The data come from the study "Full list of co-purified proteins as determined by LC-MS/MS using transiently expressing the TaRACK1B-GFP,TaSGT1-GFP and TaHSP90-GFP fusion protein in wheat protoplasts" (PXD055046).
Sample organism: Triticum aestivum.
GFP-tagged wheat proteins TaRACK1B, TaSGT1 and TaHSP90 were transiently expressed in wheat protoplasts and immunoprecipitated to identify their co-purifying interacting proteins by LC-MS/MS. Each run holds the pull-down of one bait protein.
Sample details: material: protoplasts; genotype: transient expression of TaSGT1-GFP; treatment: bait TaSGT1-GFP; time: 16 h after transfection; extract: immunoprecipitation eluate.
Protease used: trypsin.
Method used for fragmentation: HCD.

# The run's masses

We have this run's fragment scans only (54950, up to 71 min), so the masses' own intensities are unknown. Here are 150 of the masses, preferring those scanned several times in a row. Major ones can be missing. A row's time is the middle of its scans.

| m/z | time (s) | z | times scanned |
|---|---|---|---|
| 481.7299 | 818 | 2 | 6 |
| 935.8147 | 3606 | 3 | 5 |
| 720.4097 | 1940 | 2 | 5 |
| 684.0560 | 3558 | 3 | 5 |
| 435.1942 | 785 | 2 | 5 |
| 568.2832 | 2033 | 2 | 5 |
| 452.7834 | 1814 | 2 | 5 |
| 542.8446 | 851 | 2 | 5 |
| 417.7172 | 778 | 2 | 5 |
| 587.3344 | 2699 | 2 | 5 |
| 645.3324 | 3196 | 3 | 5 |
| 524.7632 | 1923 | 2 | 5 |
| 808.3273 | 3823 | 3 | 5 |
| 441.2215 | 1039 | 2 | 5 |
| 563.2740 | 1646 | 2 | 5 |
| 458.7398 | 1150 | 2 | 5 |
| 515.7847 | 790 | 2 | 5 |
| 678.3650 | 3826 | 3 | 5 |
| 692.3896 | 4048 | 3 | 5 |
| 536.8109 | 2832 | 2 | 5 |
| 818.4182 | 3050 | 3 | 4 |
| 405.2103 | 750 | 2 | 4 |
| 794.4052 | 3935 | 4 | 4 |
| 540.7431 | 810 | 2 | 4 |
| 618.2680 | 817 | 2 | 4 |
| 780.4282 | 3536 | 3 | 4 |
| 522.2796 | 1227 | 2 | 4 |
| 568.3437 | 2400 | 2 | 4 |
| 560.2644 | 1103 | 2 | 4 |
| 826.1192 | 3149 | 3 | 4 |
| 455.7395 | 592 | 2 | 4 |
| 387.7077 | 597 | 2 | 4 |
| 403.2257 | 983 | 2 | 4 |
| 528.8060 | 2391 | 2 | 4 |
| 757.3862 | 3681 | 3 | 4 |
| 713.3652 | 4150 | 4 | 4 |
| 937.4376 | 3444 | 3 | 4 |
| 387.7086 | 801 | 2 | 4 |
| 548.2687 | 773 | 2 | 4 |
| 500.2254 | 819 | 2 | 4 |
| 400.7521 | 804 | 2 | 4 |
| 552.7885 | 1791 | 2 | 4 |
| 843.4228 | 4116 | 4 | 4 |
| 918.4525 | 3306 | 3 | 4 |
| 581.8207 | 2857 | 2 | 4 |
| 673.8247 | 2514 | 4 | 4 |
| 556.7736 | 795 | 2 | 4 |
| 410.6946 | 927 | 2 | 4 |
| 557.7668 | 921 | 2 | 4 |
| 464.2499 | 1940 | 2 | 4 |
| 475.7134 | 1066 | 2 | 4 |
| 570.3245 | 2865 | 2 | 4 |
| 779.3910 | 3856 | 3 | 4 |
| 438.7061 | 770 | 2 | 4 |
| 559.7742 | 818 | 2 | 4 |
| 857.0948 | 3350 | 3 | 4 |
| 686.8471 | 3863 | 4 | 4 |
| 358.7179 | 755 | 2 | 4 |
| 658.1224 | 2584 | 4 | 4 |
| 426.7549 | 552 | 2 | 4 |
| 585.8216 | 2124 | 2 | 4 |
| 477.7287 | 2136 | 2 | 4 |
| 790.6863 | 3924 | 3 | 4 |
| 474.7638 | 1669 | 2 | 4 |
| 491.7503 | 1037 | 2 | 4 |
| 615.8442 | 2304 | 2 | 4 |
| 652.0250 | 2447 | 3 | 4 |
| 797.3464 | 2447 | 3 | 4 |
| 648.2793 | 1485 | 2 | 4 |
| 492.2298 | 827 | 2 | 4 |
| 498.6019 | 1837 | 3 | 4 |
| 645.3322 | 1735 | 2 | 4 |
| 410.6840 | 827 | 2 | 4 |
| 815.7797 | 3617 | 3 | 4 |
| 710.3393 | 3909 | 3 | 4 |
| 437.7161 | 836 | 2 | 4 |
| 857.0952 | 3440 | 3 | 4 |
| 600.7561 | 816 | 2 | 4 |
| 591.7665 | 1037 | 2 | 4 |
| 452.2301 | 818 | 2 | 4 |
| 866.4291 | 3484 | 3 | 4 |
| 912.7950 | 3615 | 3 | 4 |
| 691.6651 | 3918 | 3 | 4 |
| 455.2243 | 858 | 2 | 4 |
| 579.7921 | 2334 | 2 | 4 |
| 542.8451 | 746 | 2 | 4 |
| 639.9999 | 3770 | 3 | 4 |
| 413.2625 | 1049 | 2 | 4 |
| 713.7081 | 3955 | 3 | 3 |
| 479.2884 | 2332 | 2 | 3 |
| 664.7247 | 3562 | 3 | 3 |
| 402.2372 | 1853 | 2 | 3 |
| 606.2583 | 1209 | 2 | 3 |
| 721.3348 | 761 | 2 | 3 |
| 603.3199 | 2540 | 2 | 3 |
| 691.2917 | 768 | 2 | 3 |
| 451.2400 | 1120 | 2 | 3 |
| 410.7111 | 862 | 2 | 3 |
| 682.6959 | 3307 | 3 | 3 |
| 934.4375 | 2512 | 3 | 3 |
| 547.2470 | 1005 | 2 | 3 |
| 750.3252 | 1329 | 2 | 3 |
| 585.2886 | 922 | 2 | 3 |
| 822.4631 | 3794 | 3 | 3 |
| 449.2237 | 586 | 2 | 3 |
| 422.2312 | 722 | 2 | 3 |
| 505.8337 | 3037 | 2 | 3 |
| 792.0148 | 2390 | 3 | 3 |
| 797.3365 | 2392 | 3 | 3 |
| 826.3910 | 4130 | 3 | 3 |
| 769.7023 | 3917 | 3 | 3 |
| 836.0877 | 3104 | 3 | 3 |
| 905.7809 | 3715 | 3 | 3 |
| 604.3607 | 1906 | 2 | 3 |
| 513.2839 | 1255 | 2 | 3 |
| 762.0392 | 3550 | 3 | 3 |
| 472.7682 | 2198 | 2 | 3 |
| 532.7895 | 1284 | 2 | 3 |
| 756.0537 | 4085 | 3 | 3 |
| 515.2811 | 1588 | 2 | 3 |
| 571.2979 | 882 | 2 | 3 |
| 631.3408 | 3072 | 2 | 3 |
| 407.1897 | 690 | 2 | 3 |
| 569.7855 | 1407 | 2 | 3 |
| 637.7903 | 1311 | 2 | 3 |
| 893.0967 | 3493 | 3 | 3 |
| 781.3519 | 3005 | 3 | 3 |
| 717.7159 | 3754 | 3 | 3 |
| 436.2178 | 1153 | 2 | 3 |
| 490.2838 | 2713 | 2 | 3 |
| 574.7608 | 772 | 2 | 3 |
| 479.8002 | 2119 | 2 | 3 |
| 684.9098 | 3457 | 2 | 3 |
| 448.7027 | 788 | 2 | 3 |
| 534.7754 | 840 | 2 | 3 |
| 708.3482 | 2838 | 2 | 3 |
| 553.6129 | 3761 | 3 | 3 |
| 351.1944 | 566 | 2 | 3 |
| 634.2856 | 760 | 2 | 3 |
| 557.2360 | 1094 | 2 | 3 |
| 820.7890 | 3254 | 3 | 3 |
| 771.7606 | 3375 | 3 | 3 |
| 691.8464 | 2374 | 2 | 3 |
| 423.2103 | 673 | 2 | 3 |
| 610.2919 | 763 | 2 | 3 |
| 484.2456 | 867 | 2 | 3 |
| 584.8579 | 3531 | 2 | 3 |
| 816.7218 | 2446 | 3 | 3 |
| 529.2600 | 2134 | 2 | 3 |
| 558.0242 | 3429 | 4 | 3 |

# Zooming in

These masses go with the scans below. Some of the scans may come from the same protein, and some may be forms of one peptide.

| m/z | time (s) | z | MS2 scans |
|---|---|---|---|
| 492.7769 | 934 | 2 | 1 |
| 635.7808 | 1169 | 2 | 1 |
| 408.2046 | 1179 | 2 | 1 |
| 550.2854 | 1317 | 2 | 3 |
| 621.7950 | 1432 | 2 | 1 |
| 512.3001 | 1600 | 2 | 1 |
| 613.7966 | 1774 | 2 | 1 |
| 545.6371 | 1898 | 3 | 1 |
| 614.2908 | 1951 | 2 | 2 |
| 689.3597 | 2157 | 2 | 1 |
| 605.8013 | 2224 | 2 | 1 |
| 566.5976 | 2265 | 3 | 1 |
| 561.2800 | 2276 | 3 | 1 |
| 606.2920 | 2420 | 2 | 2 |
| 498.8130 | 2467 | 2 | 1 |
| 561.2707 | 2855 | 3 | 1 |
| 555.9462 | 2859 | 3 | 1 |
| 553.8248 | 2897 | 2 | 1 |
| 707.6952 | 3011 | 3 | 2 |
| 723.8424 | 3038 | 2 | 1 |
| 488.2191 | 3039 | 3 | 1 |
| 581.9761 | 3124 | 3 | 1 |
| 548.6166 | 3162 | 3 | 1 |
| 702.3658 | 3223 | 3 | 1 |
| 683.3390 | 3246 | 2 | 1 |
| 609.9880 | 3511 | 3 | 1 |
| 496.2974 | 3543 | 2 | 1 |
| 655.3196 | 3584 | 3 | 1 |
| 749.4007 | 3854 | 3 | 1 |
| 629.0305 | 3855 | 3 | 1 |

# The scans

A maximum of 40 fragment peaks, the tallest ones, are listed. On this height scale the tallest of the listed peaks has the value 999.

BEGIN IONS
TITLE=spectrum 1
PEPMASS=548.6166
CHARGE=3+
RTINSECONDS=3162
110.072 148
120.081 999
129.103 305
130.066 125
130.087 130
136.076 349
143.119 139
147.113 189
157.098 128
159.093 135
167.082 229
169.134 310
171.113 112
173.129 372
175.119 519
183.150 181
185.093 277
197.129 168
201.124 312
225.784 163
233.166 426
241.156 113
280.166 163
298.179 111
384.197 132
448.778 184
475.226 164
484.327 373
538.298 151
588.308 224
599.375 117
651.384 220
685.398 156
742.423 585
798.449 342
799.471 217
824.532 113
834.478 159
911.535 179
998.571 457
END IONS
Marked peaks:
mz,ion
175.119,y1 +R
484.327,y4 +PVL
685.398,y6 +SN
742.423,y7 +G
159.093,Imm-W
Best candidate: EWLSDSAIGSNPVLR (90%)

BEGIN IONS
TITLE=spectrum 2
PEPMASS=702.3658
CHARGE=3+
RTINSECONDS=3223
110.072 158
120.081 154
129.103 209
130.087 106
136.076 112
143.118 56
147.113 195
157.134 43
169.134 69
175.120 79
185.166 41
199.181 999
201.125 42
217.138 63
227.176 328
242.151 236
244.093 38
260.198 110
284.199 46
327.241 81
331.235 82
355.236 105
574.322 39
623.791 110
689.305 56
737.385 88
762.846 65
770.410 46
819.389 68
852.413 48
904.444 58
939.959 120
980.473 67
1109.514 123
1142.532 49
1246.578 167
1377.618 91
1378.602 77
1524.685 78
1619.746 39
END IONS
Marked peaks:
mz,ion
147.113,y1 +K
260.198,y2 +L
331.235,y3 +A
574.322,y5 +NE
737.385,y6 +Y
852.413,y7 +D
980.473,y8 +Q
1109.514,y9 +E
1246.578,y10 +H
623.791,y10 2+
1377.618,y11 +M
689.305,y11 2+
1524.685,y12 +F
762.846,y12 2+
819.389,y13 2+ +I
904.444,y15 2+ +GI
939.959,y16 2+ +A
227.176,b2 +LI
355.236,b4 +AG
129.103,y1-H2O
130.087,y1-NH3
1619.746,y13-H2O
199.181,a2
327.241,a4
242.151,internal IAG
244.093,internal QD
284.199,internal GII
110.072,Imm-H
120.081,Imm-F
136.076,Imm-Y
Best candidate: LIAGIIFMHEQDYNEALK (99%)

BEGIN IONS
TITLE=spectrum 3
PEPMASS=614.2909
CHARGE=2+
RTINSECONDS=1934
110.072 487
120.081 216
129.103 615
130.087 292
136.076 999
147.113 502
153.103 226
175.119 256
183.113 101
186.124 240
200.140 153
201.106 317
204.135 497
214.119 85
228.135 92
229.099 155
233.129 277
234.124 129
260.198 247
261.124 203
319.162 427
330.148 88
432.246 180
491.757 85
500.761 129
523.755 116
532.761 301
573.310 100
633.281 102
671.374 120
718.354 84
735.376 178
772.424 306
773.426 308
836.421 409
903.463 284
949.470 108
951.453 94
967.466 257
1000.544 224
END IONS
Marked peaks:
mz,ion
147.113,y1 +K
204.135,y2 +G
319.162,y3 +N(+0.98)
432.246,y4 +L
735.376,y7 +GM(+15.99)V
836.421,y8 +T
967.466,y9 +M
532.761,y10 2+ +P
261.124,b2 +YP
129.103,y1-H2O
130.087,y1-NH3
186.124,y2-H2O
671.374,y7-CH4SO
772.424,y8-CH4SO
903.463,y9-CH4SO
500.761,y10-CH4SO 2+
523.755,y10-H2O 2+
233.129,a2
201.106,internal PM-CO
229.099,internal PM
330.148,internal PMT
136.076,Imm-Y
773.426,y8-CH4SO iso1
Best candidate: YPMTGM(+15.99)VLN(+0.98)GK (99%)

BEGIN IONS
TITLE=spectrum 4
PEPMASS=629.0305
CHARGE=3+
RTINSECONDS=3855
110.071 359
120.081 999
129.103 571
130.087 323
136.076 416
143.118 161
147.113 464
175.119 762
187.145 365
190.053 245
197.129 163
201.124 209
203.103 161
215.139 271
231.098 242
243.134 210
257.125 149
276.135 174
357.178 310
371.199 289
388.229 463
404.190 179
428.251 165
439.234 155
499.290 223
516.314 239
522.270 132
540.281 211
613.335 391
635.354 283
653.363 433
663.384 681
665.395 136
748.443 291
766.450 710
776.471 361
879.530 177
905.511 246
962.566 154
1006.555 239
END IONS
Marked peaks:
mz,ion
147.113,y1 +K
516.314,y4 +QQL
663.384,y5 +F
776.471,y6 +L
905.511,y7 +E
1006.555,y8 +T
215.139,b2 +TL
439.234,b4 +SH
540.281,b5 +T
653.363,b6 +L
766.450,b7 +L
879.530,b8 +I
129.103,y1-H2O
130.087,y1-NH3
499.290,y4-NH3
197.129,b2-H2O
522.270,b5-H2O
635.354,b6-H2O
748.443,b7-H2O
962.566,b9-H2O
187.145,a2
201.124,internal LS
203.103,internal TE-CO
231.098,internal TE
243.134,internal EL
257.125,internal QQ
276.135,internal FQ
110.071,Imm-H
120.081,Imm-F
Best candidate: TLSHTLLITELFQQLK (99%)

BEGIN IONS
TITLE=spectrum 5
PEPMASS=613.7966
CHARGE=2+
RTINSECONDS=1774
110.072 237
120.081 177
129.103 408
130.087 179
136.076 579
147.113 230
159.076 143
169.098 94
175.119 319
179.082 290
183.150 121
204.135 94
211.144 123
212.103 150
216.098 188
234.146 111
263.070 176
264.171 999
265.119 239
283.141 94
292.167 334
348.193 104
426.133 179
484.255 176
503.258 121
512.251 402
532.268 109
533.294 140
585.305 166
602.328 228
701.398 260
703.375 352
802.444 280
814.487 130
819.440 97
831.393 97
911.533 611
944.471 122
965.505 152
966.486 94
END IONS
Relative to scan 3, the neutral mass is about 0.99 Da lighter. The peaks in common include that scan's y1 and y2. Shifted by that mass, divided by the ion's charge: scan 3's y9 to 966.486, y10 2+ to 532.268.
Marked peaks:
mz,ion
147.113,y1 +K
204.135,y2 +G
819.440,y8
966.486,y9 +M(+15.99)
532.268,y10 2+ +P
129.103,y1-H2O
130.087,y1-NH3
136.076,Imm-Y
Best candidate: YPM(+15.99)TGMVLNGK (98%)
Probable second peptide in the scan: M(+15.99)DYVNTALER (2+), giving y1 175.119, b2 263.070, b3 426.133, y6 703.375, y7 802.444, y8 965.505

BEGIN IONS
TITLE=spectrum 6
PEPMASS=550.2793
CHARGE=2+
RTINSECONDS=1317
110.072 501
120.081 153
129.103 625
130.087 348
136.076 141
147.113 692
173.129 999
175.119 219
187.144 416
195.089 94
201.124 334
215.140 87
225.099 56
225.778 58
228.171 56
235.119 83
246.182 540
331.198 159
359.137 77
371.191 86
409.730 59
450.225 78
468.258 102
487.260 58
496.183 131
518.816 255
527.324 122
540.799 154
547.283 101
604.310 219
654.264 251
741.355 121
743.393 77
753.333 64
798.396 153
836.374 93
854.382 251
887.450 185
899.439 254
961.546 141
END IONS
Marked peaks:
mz,ion
147.113,y1 +K
246.182,y2 +V
604.310,y5 +GWD
371.191,y6 2+ +H
798.396,y7 +G
899.439,y8 +T
450.225,y8 2+
201.124,b2 +SL
854.382,b8
129.103,y1-H2O
130.087,y1-NH3
228.171,y2-H2O
836.374,b8-H2O
173.129,a2
187.144,internal LT-CO
195.089,internal GH
215.140,internal LT
359.137,internal GWD
110.072,Imm-H
Best candidate: SLTGHGWDVK (99%)

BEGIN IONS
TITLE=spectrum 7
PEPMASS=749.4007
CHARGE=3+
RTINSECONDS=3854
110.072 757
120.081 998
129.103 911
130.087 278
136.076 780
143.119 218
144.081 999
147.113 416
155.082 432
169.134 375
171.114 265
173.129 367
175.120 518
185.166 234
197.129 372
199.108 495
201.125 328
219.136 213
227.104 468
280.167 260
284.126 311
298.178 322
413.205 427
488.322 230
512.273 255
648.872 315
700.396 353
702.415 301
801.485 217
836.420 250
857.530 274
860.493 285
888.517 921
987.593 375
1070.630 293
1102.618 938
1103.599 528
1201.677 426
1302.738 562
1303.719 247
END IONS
Marked peaks:
mz,ion
147.113,y1 +K
836.420,y8
860.493,b8
129.103,y1-H2O
130.087,y1-NH3
120.081,Imm-F
Best candidate: KGIMVFALPGEPGLAEVAGDFK (60%); anything else (40%)
Probable second peptide in the scan: VPTVDVSVVDLTVR (2+), giving y1 175.120, b2 197.129, b3 298.178, y4 488.322, b5 512.273, y6 702.415, y7 801.485, y8 888.517, y10 1102.618, y11 1201.677

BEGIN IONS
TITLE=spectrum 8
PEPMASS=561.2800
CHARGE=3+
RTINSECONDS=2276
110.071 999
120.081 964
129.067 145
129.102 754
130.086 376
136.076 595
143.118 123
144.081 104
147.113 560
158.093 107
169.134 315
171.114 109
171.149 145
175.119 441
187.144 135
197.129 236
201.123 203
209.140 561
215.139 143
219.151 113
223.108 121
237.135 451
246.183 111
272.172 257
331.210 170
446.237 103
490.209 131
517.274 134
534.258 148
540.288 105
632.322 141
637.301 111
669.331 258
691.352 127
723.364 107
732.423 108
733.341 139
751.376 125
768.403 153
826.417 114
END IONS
Marked peaks:
mz,ion
147.113,y1 +K
246.183,y2 +V
723.364,y13 2+
237.135,b2 +HV
540.288,b5 +VFG
669.331,b6 +E
768.403,b7 +V
129.102,y1-H2O
130.086,y1-NH3
691.352,y13-CH4SO 2+
209.140,a2
110.071,Imm-H
120.081,Imm-F
Best candidate: HVVFGEVVEGM(+15.99)DVVK with a sodium ion in place of a proton (+21.982 Da); the site is not settled (40%); anything else (60%)

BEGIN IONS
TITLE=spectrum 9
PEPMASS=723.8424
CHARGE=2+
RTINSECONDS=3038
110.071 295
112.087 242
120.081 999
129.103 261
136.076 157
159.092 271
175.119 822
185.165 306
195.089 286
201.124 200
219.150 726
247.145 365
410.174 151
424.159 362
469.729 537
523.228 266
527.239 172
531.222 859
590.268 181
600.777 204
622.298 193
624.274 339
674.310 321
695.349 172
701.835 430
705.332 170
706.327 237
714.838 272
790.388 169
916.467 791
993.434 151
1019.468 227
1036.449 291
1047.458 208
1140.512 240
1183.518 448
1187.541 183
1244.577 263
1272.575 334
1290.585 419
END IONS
Marked peaks:
mz,ion
175.119,y1 +R
916.467,y10
527.239,y11 2+ +D(+21.98)
600.777,y12 2+ +F
674.310,y13 2+ +F
247.145,b2 +VF
531.222,b4 +FD(+21.98)
1047.458,b10
1272.575,b13 +PAG
1036.449,y11-NH3
1183.518,y12-NH3
219.150,a2
1019.468,a10
1244.577,a13
714.838,precursor-H2O 2+
201.124,internal TV
112.087,Imm-R-NH3
120.081,Imm-F
Best candidate: VFFDMTVGGAPAGR with a sodium ion in place of a proton (+21.982 Da); the site is not settled (40%); anything else (60%)

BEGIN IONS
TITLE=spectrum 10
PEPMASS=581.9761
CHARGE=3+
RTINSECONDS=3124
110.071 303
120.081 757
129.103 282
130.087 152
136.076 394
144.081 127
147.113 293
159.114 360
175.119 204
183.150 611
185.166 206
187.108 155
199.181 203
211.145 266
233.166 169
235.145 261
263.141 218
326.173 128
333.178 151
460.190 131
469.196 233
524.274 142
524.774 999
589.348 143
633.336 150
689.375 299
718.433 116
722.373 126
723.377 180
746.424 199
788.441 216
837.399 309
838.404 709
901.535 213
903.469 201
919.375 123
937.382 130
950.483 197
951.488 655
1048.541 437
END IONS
Marked peaks:
mz,ion
147.113,y1 +K
633.336,b5
746.424,b6 +L
129.103,y1-H2O
130.087,y1-NH3
120.081,Imm-F
136.076,Imm-Y
Best candidate: IREAYLIFQDFAEK as its M+1 isotope (55%); anything else (45%)

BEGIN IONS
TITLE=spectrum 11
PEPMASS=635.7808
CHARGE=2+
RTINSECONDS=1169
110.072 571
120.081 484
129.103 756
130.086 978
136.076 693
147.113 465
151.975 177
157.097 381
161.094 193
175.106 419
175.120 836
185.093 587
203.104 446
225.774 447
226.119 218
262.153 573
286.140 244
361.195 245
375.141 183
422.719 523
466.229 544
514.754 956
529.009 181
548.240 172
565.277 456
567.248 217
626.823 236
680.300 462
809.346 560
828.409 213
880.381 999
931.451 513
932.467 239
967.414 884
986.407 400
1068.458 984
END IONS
Marked peaks:
mz,ion
175.120,y1 +R
565.277,y4 +NFE
680.300,y5 +D
809.346,y6 +E
880.381,y7 +A
1068.458,y9 +TS
203.104,b2 +TT
967.414,b9
548.240,y4-NH3
185.093,b2-H2O
286.140,b3-H2O
175.106,a2
120.081,Imm-F
Best candidate: TTTSAEDNFER (99%)

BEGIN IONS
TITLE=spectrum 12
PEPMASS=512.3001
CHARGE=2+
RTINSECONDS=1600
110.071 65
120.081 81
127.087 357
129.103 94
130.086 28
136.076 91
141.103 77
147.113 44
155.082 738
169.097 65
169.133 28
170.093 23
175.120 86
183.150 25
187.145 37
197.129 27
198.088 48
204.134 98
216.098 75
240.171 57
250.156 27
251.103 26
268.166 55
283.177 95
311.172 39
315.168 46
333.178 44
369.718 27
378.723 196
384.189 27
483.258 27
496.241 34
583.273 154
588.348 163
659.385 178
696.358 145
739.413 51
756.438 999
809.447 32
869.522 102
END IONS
Marked peaks:
mz,ion
175.120,y1 +R
588.348,y5
659.385,y6 +A
756.438,y7 +P
378.723,y7 2+
869.522,y8 +L
155.082,b2 +GP
268.166,b3 +L
739.413,y7-NH3
369.718,y7-H2O 2+
250.156,b3-H2O
127.087,a2
240.171,a3
141.103,internal PA-CO
169.097,internal PA
198.088,internal SQ-H2O
216.098,internal SQ
315.168,internal SQV
384.189,internal PASQ
483.258,internal PASQV
Best candidate: GPLPASQVVR (99%)

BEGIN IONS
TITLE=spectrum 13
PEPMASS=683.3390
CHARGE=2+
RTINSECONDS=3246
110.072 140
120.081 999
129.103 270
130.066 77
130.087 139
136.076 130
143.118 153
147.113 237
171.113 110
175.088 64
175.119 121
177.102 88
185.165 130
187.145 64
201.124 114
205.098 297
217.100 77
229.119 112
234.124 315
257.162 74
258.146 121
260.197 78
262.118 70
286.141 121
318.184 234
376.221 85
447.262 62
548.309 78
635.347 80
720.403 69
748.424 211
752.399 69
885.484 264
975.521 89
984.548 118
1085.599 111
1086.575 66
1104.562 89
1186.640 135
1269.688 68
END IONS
Marked peaks:
mz,ion
147.113,y1 +K
260.197,y2 +L
975.521,y8
1104.562,y9 +E
262.118,b2 +NF
129.103,y1-H2O
130.087,y1-NH3
234.124,a2
120.081,Imm-F
Best candidate: NFEEDTWAILK (90%)
Probable second peptide in the scan: FGIVEGLM(+15.99)TTVHSLTATQK (3+), giving b2 205.098, b3 318.184, y3 376.221, y5 548.309, y7 748.424, y8 885.484, y9 984.548, y10 1085.599, y11 1186.640

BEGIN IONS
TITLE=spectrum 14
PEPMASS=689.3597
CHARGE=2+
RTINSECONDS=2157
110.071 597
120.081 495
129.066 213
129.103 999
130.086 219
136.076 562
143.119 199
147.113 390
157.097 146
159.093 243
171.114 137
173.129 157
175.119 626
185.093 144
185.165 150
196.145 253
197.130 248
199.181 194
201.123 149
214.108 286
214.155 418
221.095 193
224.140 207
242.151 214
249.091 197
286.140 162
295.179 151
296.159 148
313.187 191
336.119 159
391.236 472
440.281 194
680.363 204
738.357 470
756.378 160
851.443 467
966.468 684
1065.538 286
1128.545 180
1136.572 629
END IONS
Marked peaks:
mz,ion
175.119,y1 +R
738.357,y6
851.443,y7 +L
966.468,y8 +D
1065.538,y9 +V
1136.572,y10 +A
242.151,b2 +QL
313.187,b3 +A
224.140,b2-H2O
295.179,b3-H2O
296.159,b3-NH3
214.155,a2
680.363,precursor-H2O 2+
143.119,internal AV-CO
171.114,internal AV
286.140,internal AVD
136.076,Imm-Y
Best candidate: QLAVDLGQQSYR (99%)

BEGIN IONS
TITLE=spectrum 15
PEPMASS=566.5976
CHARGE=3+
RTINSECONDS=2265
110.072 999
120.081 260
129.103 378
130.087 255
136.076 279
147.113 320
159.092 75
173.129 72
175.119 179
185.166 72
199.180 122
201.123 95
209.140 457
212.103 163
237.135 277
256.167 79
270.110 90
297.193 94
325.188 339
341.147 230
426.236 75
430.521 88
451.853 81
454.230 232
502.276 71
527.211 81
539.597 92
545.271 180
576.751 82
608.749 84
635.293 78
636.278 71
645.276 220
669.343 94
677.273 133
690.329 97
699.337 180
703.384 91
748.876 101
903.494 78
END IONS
Marked peaks: none made
Best candidate: no peptide assigned

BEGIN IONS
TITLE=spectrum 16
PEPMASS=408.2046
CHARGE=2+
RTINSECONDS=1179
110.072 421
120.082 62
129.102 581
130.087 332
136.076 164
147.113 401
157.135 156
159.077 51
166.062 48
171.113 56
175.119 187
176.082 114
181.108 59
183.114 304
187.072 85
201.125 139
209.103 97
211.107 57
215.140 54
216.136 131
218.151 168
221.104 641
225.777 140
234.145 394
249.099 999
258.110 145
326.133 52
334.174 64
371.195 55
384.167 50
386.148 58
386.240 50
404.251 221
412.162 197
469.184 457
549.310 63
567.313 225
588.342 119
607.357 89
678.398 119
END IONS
Marked peaks:
mz,ion
147.113,y1 +K
234.145,y2 +S
404.251,y4 +GL
567.313,y5 +Y
249.099,b2 +(-17.03)-QH
412.162,b3 +Y
469.184,b4 +G
129.102,y1-H2O
130.087,y1-NH3
216.136,y2-H2O
386.240,y4-H2O
549.310,y5-H2O
221.104,a2
384.167,a3
171.113,internal GL
183.114,internal LS-H2O
201.125,internal LS
334.174,internal YGL
110.072,Imm-H
136.076,Imm-Y
Best candidate: (-17.03)-QHYGLSK (98%)

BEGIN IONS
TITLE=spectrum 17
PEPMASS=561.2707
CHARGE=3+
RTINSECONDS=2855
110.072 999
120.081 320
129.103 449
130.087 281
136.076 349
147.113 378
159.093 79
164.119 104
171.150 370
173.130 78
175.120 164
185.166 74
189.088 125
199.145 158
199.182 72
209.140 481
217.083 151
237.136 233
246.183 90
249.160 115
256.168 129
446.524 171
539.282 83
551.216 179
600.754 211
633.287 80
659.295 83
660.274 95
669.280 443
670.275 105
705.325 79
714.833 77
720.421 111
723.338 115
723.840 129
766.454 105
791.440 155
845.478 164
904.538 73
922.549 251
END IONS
Marked peaks: none made
Best candidate: unidentified

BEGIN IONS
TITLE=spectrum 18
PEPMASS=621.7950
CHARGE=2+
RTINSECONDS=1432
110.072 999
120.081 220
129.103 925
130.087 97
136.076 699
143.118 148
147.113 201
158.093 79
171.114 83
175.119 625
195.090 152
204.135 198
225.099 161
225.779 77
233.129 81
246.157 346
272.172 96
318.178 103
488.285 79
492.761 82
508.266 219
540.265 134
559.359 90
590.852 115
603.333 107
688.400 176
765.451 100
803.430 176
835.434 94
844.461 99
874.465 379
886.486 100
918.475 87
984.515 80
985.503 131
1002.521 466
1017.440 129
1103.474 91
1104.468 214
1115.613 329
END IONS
Against scan 5, this peptide measures about 16.00 Da heavier. Shared peaks include that scan's y1 and y2. Moved by the same mass, divided by the ion's charge: that scan's y8 to 835.434, y10 2+ to 540.265.
Marked peaks:
mz,ion
147.113,y1 +K
204.135,y2 +G
318.178,y3 +N
835.434,y8
540.265,y10 2+ +PM(+15.99)
129.103,y1-H2O
130.087,y1-NH3
918.475,y9-CH4SO
508.266,y10-CH4SO 2+
233.129,a2
136.076,Imm-Y
Best candidate: YPM(+15.99)TGM(+15.99)VLNGK (99%)
Probable second peptide in the scan: KLQADELATVR (2+), giving y1 175.119, y5 559.359, y6 688.400, y7 803.430, y8 874.465, y9 1002.521, y10 1115.613

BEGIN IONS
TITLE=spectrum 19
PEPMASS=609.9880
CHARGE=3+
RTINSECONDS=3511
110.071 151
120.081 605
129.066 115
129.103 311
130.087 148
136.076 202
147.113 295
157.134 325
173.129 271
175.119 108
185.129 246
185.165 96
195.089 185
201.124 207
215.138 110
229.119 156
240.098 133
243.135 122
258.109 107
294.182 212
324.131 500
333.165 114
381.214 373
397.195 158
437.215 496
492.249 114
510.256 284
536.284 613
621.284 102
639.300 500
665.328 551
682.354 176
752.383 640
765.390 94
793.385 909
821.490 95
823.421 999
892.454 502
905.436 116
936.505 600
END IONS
Marked peaks:
mz,ion
147.113,y1 +K
294.182,y2 +F
381.214,y3 +S
510.256,y4 +E
639.300,y5 +E
752.383,y6 +I
823.421,y7 +A
936.505,y8 +L
195.089,b2 +GH
324.131,b3 +E
437.215,b4 +I
536.284,b5 +V
665.328,b6 +E
333.165,b6 2+
793.385,b7 +Q
397.195,b7 2+
892.454,b8 +V
129.103,y1-H2O
130.087,y1-NH3
492.249,y4-H2O
621.284,y5-H2O
765.390,a7
157.134,internal LA-CO
185.129,internal LA
201.124,internal VE-CO
215.138,internal EI-CO
229.119,internal VE
240.098,internal EQ-H2O
243.135,internal EI
258.109,internal EQ
110.071,Imm-H
120.081,Imm-F
Best candidate: GHEIVEQVLAIEESFK (99%)

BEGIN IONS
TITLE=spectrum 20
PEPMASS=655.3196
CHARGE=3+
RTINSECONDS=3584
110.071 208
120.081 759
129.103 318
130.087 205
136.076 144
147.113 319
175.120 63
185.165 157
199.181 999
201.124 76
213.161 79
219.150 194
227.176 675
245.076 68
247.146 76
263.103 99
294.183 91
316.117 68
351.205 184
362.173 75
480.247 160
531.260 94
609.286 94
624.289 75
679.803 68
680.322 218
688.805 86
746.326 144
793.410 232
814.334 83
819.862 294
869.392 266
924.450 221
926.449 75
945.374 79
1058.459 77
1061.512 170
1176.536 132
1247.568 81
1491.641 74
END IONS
Marked peaks:
mz,ion
147.113,y1 +K
294.183,y2 +F
351.205,y3 +G
480.247,y4 +E
609.286,y5 +E
680.322,y6 +A
793.410,y7 +L
924.450,y8 +M
1061.512,y9 +H
531.260,y9 2+
1176.536,y10 +D
1247.568,y11 +A
624.289,y11 2+
688.805,y12 2+ +E
1491.641,y13 +D
746.326,y13 2+
819.862,y14 2+ +F
869.392,y15 2+ +V
227.176,b2 +IL
129.103,y1-H2O
130.087,y1-NH3
679.803,y12-H2O 2+
199.181,a2
185.165,internal LV-CO
213.161,internal LV
219.150,internal VF-CO
245.076,internal DE
247.146,internal VF
263.103,internal FD
316.117,internal DEA
362.173,internal VFD
110.071,Imm-H
120.081,Imm-F
Best candidate: ILVFDEADHMLAEEGFK (99%)

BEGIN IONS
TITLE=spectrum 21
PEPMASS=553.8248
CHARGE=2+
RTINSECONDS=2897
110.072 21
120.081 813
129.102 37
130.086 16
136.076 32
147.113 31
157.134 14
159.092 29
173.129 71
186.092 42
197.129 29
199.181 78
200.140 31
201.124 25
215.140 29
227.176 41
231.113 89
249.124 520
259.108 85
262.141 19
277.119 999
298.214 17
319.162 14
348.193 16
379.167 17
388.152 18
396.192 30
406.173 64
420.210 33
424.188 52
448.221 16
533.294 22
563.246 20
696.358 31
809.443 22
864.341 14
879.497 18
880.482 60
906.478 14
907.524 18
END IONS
Marked peaks:
mz,ion
147.113,y1 +K
262.141,y2 +D
319.162,y3 +G
420.210,y4 +T
533.294,y5 +L
696.358,y6 +Y
809.443,y7 +L
880.482,y8 +A
227.176,b2 +LL
298.214,b3 +A
129.102,y1-H2O
130.086,y1-NH3
199.181,a2
136.076,Imm-Y
Best candidate: LLALYLTGDK (90%)

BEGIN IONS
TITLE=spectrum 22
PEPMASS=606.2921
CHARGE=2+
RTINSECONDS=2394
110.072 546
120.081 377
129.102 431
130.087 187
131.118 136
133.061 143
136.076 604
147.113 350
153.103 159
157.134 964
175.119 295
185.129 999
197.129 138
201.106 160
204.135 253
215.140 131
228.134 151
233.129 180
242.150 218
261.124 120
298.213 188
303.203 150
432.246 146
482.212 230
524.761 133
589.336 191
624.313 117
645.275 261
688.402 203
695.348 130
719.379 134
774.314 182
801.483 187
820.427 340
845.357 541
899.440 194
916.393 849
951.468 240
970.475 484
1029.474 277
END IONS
Relative to scan 3, this peptide measures about 16.00 Da lighter. Shared peaks include that scan's b2, y1, y2 and y4. Shifted by that mass, divided by the ion's charge: scan 3's y7 to 719.379, y8 to 820.427, y9 to 951.468, y10 2+ to 524.761.
Marked peaks:
mz,ion
147.113,y1 +K
204.135,y2 +G
432.246,y4 +LN(+0.98)
719.379,y7 +GMV
820.427,y8 +T
951.468,y9 +M
524.761,y10 2+ +P
261.124,b2 +YP
129.102,y1-H2O
130.087,y1-NH3
233.129,a2
136.076,Imm-Y
Best candidate: YPMTGMVLN(+0.98)GK (95%)

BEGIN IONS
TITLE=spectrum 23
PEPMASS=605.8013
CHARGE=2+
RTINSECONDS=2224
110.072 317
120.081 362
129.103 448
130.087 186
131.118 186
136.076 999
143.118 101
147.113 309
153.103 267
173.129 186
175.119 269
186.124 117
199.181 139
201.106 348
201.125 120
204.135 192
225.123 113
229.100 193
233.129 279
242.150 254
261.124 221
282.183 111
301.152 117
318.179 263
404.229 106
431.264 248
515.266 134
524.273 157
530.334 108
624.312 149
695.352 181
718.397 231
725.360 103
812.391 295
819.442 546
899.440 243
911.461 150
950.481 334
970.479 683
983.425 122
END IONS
Compared with scan 22, this peptide measures about 0.98 Da lighter. Shared peaks include scan 22's b2, y1 and y2. Shifted by that mass, divided by the ion's charge: that scan's y4 to 431.264, y7 to 718.397, y8 to 819.442, y9 to 950.481, y10 2+ to 524.273.
Marked peaks:
mz,ion
147.113,y1 +K
204.135,y2 +G
318.179,y3 +N
431.264,y4 +L
530.334,y5 +V
718.397,y7 +GM
819.442,y8 +T
950.481,y9 +M
524.273,y10 2+ +P
261.124,b2 +YP
129.103,y1-H2O
130.087,y1-NH3
186.124,y2-H2O
301.152,y3-NH3
515.266,y10-H2O 2+
233.129,a2
201.106,internal PM-CO
229.100,internal PM
136.076,Imm-Y
Best candidate: YPMTGMVLNGK (99%)

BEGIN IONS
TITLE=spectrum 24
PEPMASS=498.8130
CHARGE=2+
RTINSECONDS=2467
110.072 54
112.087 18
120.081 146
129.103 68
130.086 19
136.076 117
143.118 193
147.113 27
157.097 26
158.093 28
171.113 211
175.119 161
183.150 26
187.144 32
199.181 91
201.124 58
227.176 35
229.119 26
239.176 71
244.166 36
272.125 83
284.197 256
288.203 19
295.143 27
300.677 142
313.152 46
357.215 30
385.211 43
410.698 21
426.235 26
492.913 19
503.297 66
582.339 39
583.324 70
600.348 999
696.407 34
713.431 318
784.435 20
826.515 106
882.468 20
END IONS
Marked peaks:
mz,ion
175.119,y1 +R
288.203,y2 +I
503.297,y4 +SQ
600.348,y5 +P
300.677,y5 2+
713.431,y6 +L
357.215,y6 2+
826.515,y7 +I
171.113,b2 +GL
284.197,b3 +I
158.093,y1-NH3
582.339,y5-H2O
583.324,y5-NH3
696.407,y6-NH3
143.118,a2
199.181,internal LI-CO
227.176,internal LI
295.143,internal PSQ-H2O
313.152,internal PSQ
426.235,internal LPSQ
112.087,Imm-R-NH3
Best candidate: GLILPSQIR (99%)

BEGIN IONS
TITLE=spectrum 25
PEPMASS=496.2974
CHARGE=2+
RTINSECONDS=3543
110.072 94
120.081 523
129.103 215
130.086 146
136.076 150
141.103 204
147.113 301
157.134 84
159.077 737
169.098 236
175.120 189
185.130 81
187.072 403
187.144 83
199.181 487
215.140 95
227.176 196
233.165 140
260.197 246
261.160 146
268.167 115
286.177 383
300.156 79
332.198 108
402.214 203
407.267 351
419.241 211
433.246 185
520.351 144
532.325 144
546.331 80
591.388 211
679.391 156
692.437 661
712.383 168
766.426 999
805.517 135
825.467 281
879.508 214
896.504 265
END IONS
Marked peaks:
mz,ion
147.113,y1 +K
260.197,y2 +L
407.267,y3 +F
520.351,y4 +I
591.388,y5 +A
692.437,y6 +T
805.517,y7 +I
187.072,b2 +DA
300.156,b3 +I
129.103,y1-H2O
130.086,y1-NH3
159.077,a2
268.167,internal AIT-H2O
286.177,internal AIT
332.198,internal AIF
433.246,internal TAIF
120.081,Imm-F
Best candidate: DAITAIFLK (90%)

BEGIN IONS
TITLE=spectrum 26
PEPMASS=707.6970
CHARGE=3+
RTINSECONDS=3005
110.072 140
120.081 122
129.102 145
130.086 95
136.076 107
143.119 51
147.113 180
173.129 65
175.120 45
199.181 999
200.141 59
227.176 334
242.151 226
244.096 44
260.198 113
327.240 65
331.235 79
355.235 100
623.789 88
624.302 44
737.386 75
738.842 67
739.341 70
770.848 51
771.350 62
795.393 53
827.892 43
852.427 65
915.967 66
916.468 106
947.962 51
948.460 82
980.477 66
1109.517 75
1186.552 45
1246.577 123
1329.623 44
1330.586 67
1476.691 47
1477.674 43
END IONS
Relative to scan 2, the neutral mass is about 15.99 Da heavier. Recurring here: that scan's y1, y2, y3, y6, y8, y9, y10 and y10 2+. Moved by the same mass, divided by the ion's charge: that scan's y12 2+ to 770.848, y16 2+ to 947.962.
Marked peaks:
mz,ion
147.113,y1 +K
260.198,y2 +L
331.235,y3 +A
737.386,y6 +YNE
980.477,y8 +QD
1109.517,y9 +E
1246.577,y10 +H
623.789,y10 2+
770.848,y12 2+ +FM(+15.99)
947.962,y16 2+
227.176,b2 +LI
355.235,b4 +AG
129.102,y1-H2O
130.086,y1-NH3
1476.691,y12-CH4SO
738.842,y12-CH4SO 2+
199.181,a2
327.240,a4
242.151,internal IAG
244.096,internal QD
110.072,Imm-H
120.081,Imm-F
136.076,Imm-Y
739.341,y12-CH4SO 2+ iso1
771.350,y12 2+ iso1
948.460,y16 2+ iso1
Best candidate: LIAGIIFM(+15.99)HEQDYNEALK (99%)

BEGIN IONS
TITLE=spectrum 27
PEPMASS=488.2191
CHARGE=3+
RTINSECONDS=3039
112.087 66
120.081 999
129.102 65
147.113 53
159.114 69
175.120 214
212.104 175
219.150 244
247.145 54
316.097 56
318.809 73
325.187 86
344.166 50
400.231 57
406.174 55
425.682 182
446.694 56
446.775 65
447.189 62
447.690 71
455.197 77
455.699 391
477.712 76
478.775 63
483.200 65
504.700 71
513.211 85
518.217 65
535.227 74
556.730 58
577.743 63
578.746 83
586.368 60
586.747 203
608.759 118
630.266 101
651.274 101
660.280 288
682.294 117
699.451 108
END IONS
Marked peaks:
mz,ion
175.120,y1 +R
400.231,y4 +PAG
535.227,y11 2+
608.759,y12 2+ +F
406.174,y12 3+
682.294,y13 2+ +F
455.197,y13 3+
247.145,b2 +VF
219.150,a2
112.087,Imm-R-NH3
120.081,Imm-F
Best candidate: VFFDMTVGGAPAGR with a calcium ion in place of two protons (+37.947 Da); the site is not settled (40%); anything else (60%)

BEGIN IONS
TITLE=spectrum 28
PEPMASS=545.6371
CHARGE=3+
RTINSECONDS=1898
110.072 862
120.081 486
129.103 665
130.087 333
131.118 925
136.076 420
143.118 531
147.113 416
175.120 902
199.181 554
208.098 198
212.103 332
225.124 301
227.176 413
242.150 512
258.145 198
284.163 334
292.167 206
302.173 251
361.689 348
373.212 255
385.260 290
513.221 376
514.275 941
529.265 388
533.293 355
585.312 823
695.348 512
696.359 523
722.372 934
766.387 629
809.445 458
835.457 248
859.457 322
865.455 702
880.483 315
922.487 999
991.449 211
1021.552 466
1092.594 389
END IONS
Marked peaks:
mz,ion
175.120,y1 +R
514.275,y4 +PNQ
585.312,y5 +A
722.372,y6 +H
361.689,y6 2+
835.457,y7 +L
922.487,y8 +S
1021.552,y9 +V
1092.594,y10 +A
242.150,b2 +LQ
225.124,b2-NH3
258.145,internal AVS
284.163,internal STL-H2O
302.173,internal STL
373.212,internal STLA
110.072,Imm-H
Best candidate: LQSTLAVSLHAPNQR (99%)
Probable second peptide in the scan: NPALYGELSK (2+), giving y1 147.113, b2 212.103, y5 533.293, y6 696.359, y7 809.445, y8 880.483

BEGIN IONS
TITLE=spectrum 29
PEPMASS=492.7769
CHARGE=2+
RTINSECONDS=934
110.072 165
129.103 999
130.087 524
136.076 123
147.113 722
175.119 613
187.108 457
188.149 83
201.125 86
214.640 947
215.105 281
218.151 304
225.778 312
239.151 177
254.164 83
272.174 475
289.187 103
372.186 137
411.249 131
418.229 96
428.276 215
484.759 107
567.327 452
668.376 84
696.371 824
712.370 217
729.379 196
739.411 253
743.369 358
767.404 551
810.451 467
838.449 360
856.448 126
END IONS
Marked peaks:
mz,ion
147.113,y1 +K
218.151,y2 +A
289.187,y3 +A
418.229,y4 +E
729.379,y7 +VPD
567.327,b5
696.371,b6 +E
767.404,b7 +A
838.449,b8 +A
129.103,y1-H2O
130.087,y1-NH3
201.125,y2-NH3
239.151,b2-NH3
668.376,a6
739.411,a7
810.451,a8
Best candidate: VRVPDEAAK (90%)

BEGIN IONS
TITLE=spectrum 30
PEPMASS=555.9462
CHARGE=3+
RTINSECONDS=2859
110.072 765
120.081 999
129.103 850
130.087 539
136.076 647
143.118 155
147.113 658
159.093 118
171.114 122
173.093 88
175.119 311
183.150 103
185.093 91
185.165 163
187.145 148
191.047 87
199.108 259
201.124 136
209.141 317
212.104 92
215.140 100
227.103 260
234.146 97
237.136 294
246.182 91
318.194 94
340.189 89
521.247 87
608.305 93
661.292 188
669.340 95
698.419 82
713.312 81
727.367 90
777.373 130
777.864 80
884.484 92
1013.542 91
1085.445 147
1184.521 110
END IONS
Marked peaks:
mz,ion
147.113,y1 +K
246.182,y2 +V
237.136,b2 +HV
669.340,b6
129.103,y1-H2O
130.087,y1-NH3
318.194,b3-H2O
209.141,a2
110.072,Imm-H
120.081,Imm-F
Best candidate: HVVFGEVVEGMDVVK with a sodium ion in place of a proton (+21.982 Da) (unlocalised) (40%); anything else (60%)

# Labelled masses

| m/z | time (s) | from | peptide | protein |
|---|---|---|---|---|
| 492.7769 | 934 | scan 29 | VRVPDEAAK | RNA helicase (A0A3B6HND4) |
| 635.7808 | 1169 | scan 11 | TTTSAEDNFER | Coatomer subunit epsilon (A0A9R1J3V2) |
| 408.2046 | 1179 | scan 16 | (-17.03)-QHYGLSK | DUF3700 domain-containing protein (A0A9R1HMX2) |
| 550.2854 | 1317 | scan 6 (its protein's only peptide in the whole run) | SLTGHGWDVK | IFT140 first beta-propeller domain-containing protein (A0A9R1KS29) (rests on one peptide) |
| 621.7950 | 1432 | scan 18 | YPM(+15.99)TGM(+15.99)VLNGK | Coatomer subunit epsilon (A0A9R1J3V2) |
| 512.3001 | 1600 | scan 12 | GPLPASQVVR | DUF3700 domain-containing protein (A0A9R1HMX2) |
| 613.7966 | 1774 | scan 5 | YPM(+15.99)TGMVLNGK | Coatomer subunit epsilon (A0A9R1J3V2) |
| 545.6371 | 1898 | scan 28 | LQSTLAVSLHAPNQR | Radical SAM core domain-containing protein (A0A9R1FCU0) |
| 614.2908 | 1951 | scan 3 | YPMTGM(+15.99)VLN(+0.98)GK | Coatomer subunit epsilon (A0A9R1J3V2) |
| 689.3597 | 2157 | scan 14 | QLAVDLGQQSYR | Radical SAM core domain-containing protein (A0A9R1FCU0) |
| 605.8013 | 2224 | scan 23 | YPMTGMVLNGK | Coatomer subunit epsilon (A0A9R1J3V2) |
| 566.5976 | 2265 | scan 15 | unlabelled | - |
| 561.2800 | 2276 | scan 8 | HVVFGEVVEGM(+15.99)DVVK + a sodium ion in place of a proton (+21.982 Da) (site open) (only a guess) | Peptidyl-prolyl cis-trans isomerase (Q93W25), if the peptide is right |
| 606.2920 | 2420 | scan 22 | YPMTGMVLN(+0.98)GK | Coatomer subunit epsilon (A0A9R1J3V2) |
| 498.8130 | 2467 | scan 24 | GLILPSQIR | Phosphatidylinositol-3,4,5-trisphosphate 3-phosphatase (A0A3B6LGZ3) |
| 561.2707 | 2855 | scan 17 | unlabelled | - |
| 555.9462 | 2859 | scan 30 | HVVFGEVVEGMDVVK with a sodium ion in place of a proton (+21.982 Da); the site is not settled (only a guess) | Peptidyl-prolyl cis-trans isomerase (Q93W25), if the peptide is right |
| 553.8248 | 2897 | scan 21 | LLALYLTGDK | Coatomer subunit epsilon (A0A9R1J3V2) |
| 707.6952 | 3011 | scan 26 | LIAGIIFM(+15.99)HEQDYNEALK | Coatomer subunit epsilon (A0A9R1J3V2) |
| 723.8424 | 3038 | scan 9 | VFFDMTVGGAPAGR + a sodium ion in place of a proton (+21.982 Da) (site open) (only a guess) | Peptidyl-prolyl cis-trans isomerase (Q93W25), if the peptide is right |
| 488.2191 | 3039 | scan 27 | VFFDMTVGGAPAGR, carrying a calcium ion in place of two protons (+37.947 Da) at an undetermined site (only a guess) | Peptidyl-prolyl cis-trans isomerase (Q93W25), if the peptide is right |
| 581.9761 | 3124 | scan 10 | IREAYLIFQDFAEK as its M+1 isotope (uncertain) | Coatomer subunit epsilon (A0A9R1J3V2), if the peptide is right |
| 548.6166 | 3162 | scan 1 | EWLSDSAIGSNPVLR | Coatomer subunit epsilon (A0A9R1J3V2) |
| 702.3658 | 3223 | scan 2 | LIAGIIFMHEQDYNEALK | Coatomer subunit epsilon (A0A9R1J3V2) |
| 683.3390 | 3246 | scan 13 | NFEEDTWAILK | Cullin-4 (A0A3B6N0G0) |
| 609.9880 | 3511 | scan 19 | GHEIVEQVLAIEESFK | Radical SAM core domain-containing protein (A0A9R1FCU0) |
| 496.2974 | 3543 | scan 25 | DAITAIFLK | Cullin-4 (A0A3B6N0G0) |
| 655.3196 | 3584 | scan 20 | ILVFDEADHMLAEEGFK | RNA helicase (A0A3B6HND4) |
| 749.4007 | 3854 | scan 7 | KGIMVFALPGEPGLAEVAGDFK (uncertain) | Phosphatidylinositol-3,4,5-trisphosphate 3-phosphatase (A0A3B6LGZ3), if the peptide is right |
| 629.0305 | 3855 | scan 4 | TLSHTLLITELFQQLK | Cullin-4 (A0A3B6N0G0) |

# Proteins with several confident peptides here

- Scans 1, 2, 3, 5, 11, 18, 21, 22, 23 and 26: 5 peptides of Coatomer subunit epsilon (CFC21_018615, A0A9R1J3V2). These scans cover residues 73-82, 91-123, 197-207 and 271-281 of its 287 residues. Scan 10 may belong here too.
- Scans 4, 13 and 25: 3 peptides of Cullin-4 (LOC123123113, A0A3B6N0G0). These scans cover residues 128-147 and 780-795 of its 830 residues.
- Scans 12 and 16: 2 peptides of DUF3700 domain-containing protein (CFC21_073486, A0A9R1HMX2). These scans cover residues 97-103 and 122-131 of its 255 residues.
- Scans 14, 19 and 28: 3 peptides of Radical SAM core domain-containing protein (CFC21_038622, A0A9R1FCU0). These scans cover residues 45-56, 166-181 and 239-253 of its 405 residues.
- Scans 20 and 29: 2 peptides of RNA helicase (LOC123084882, A0A3B6HND4). These scans cover residues 253-269 and 330-338 of its 508 residues.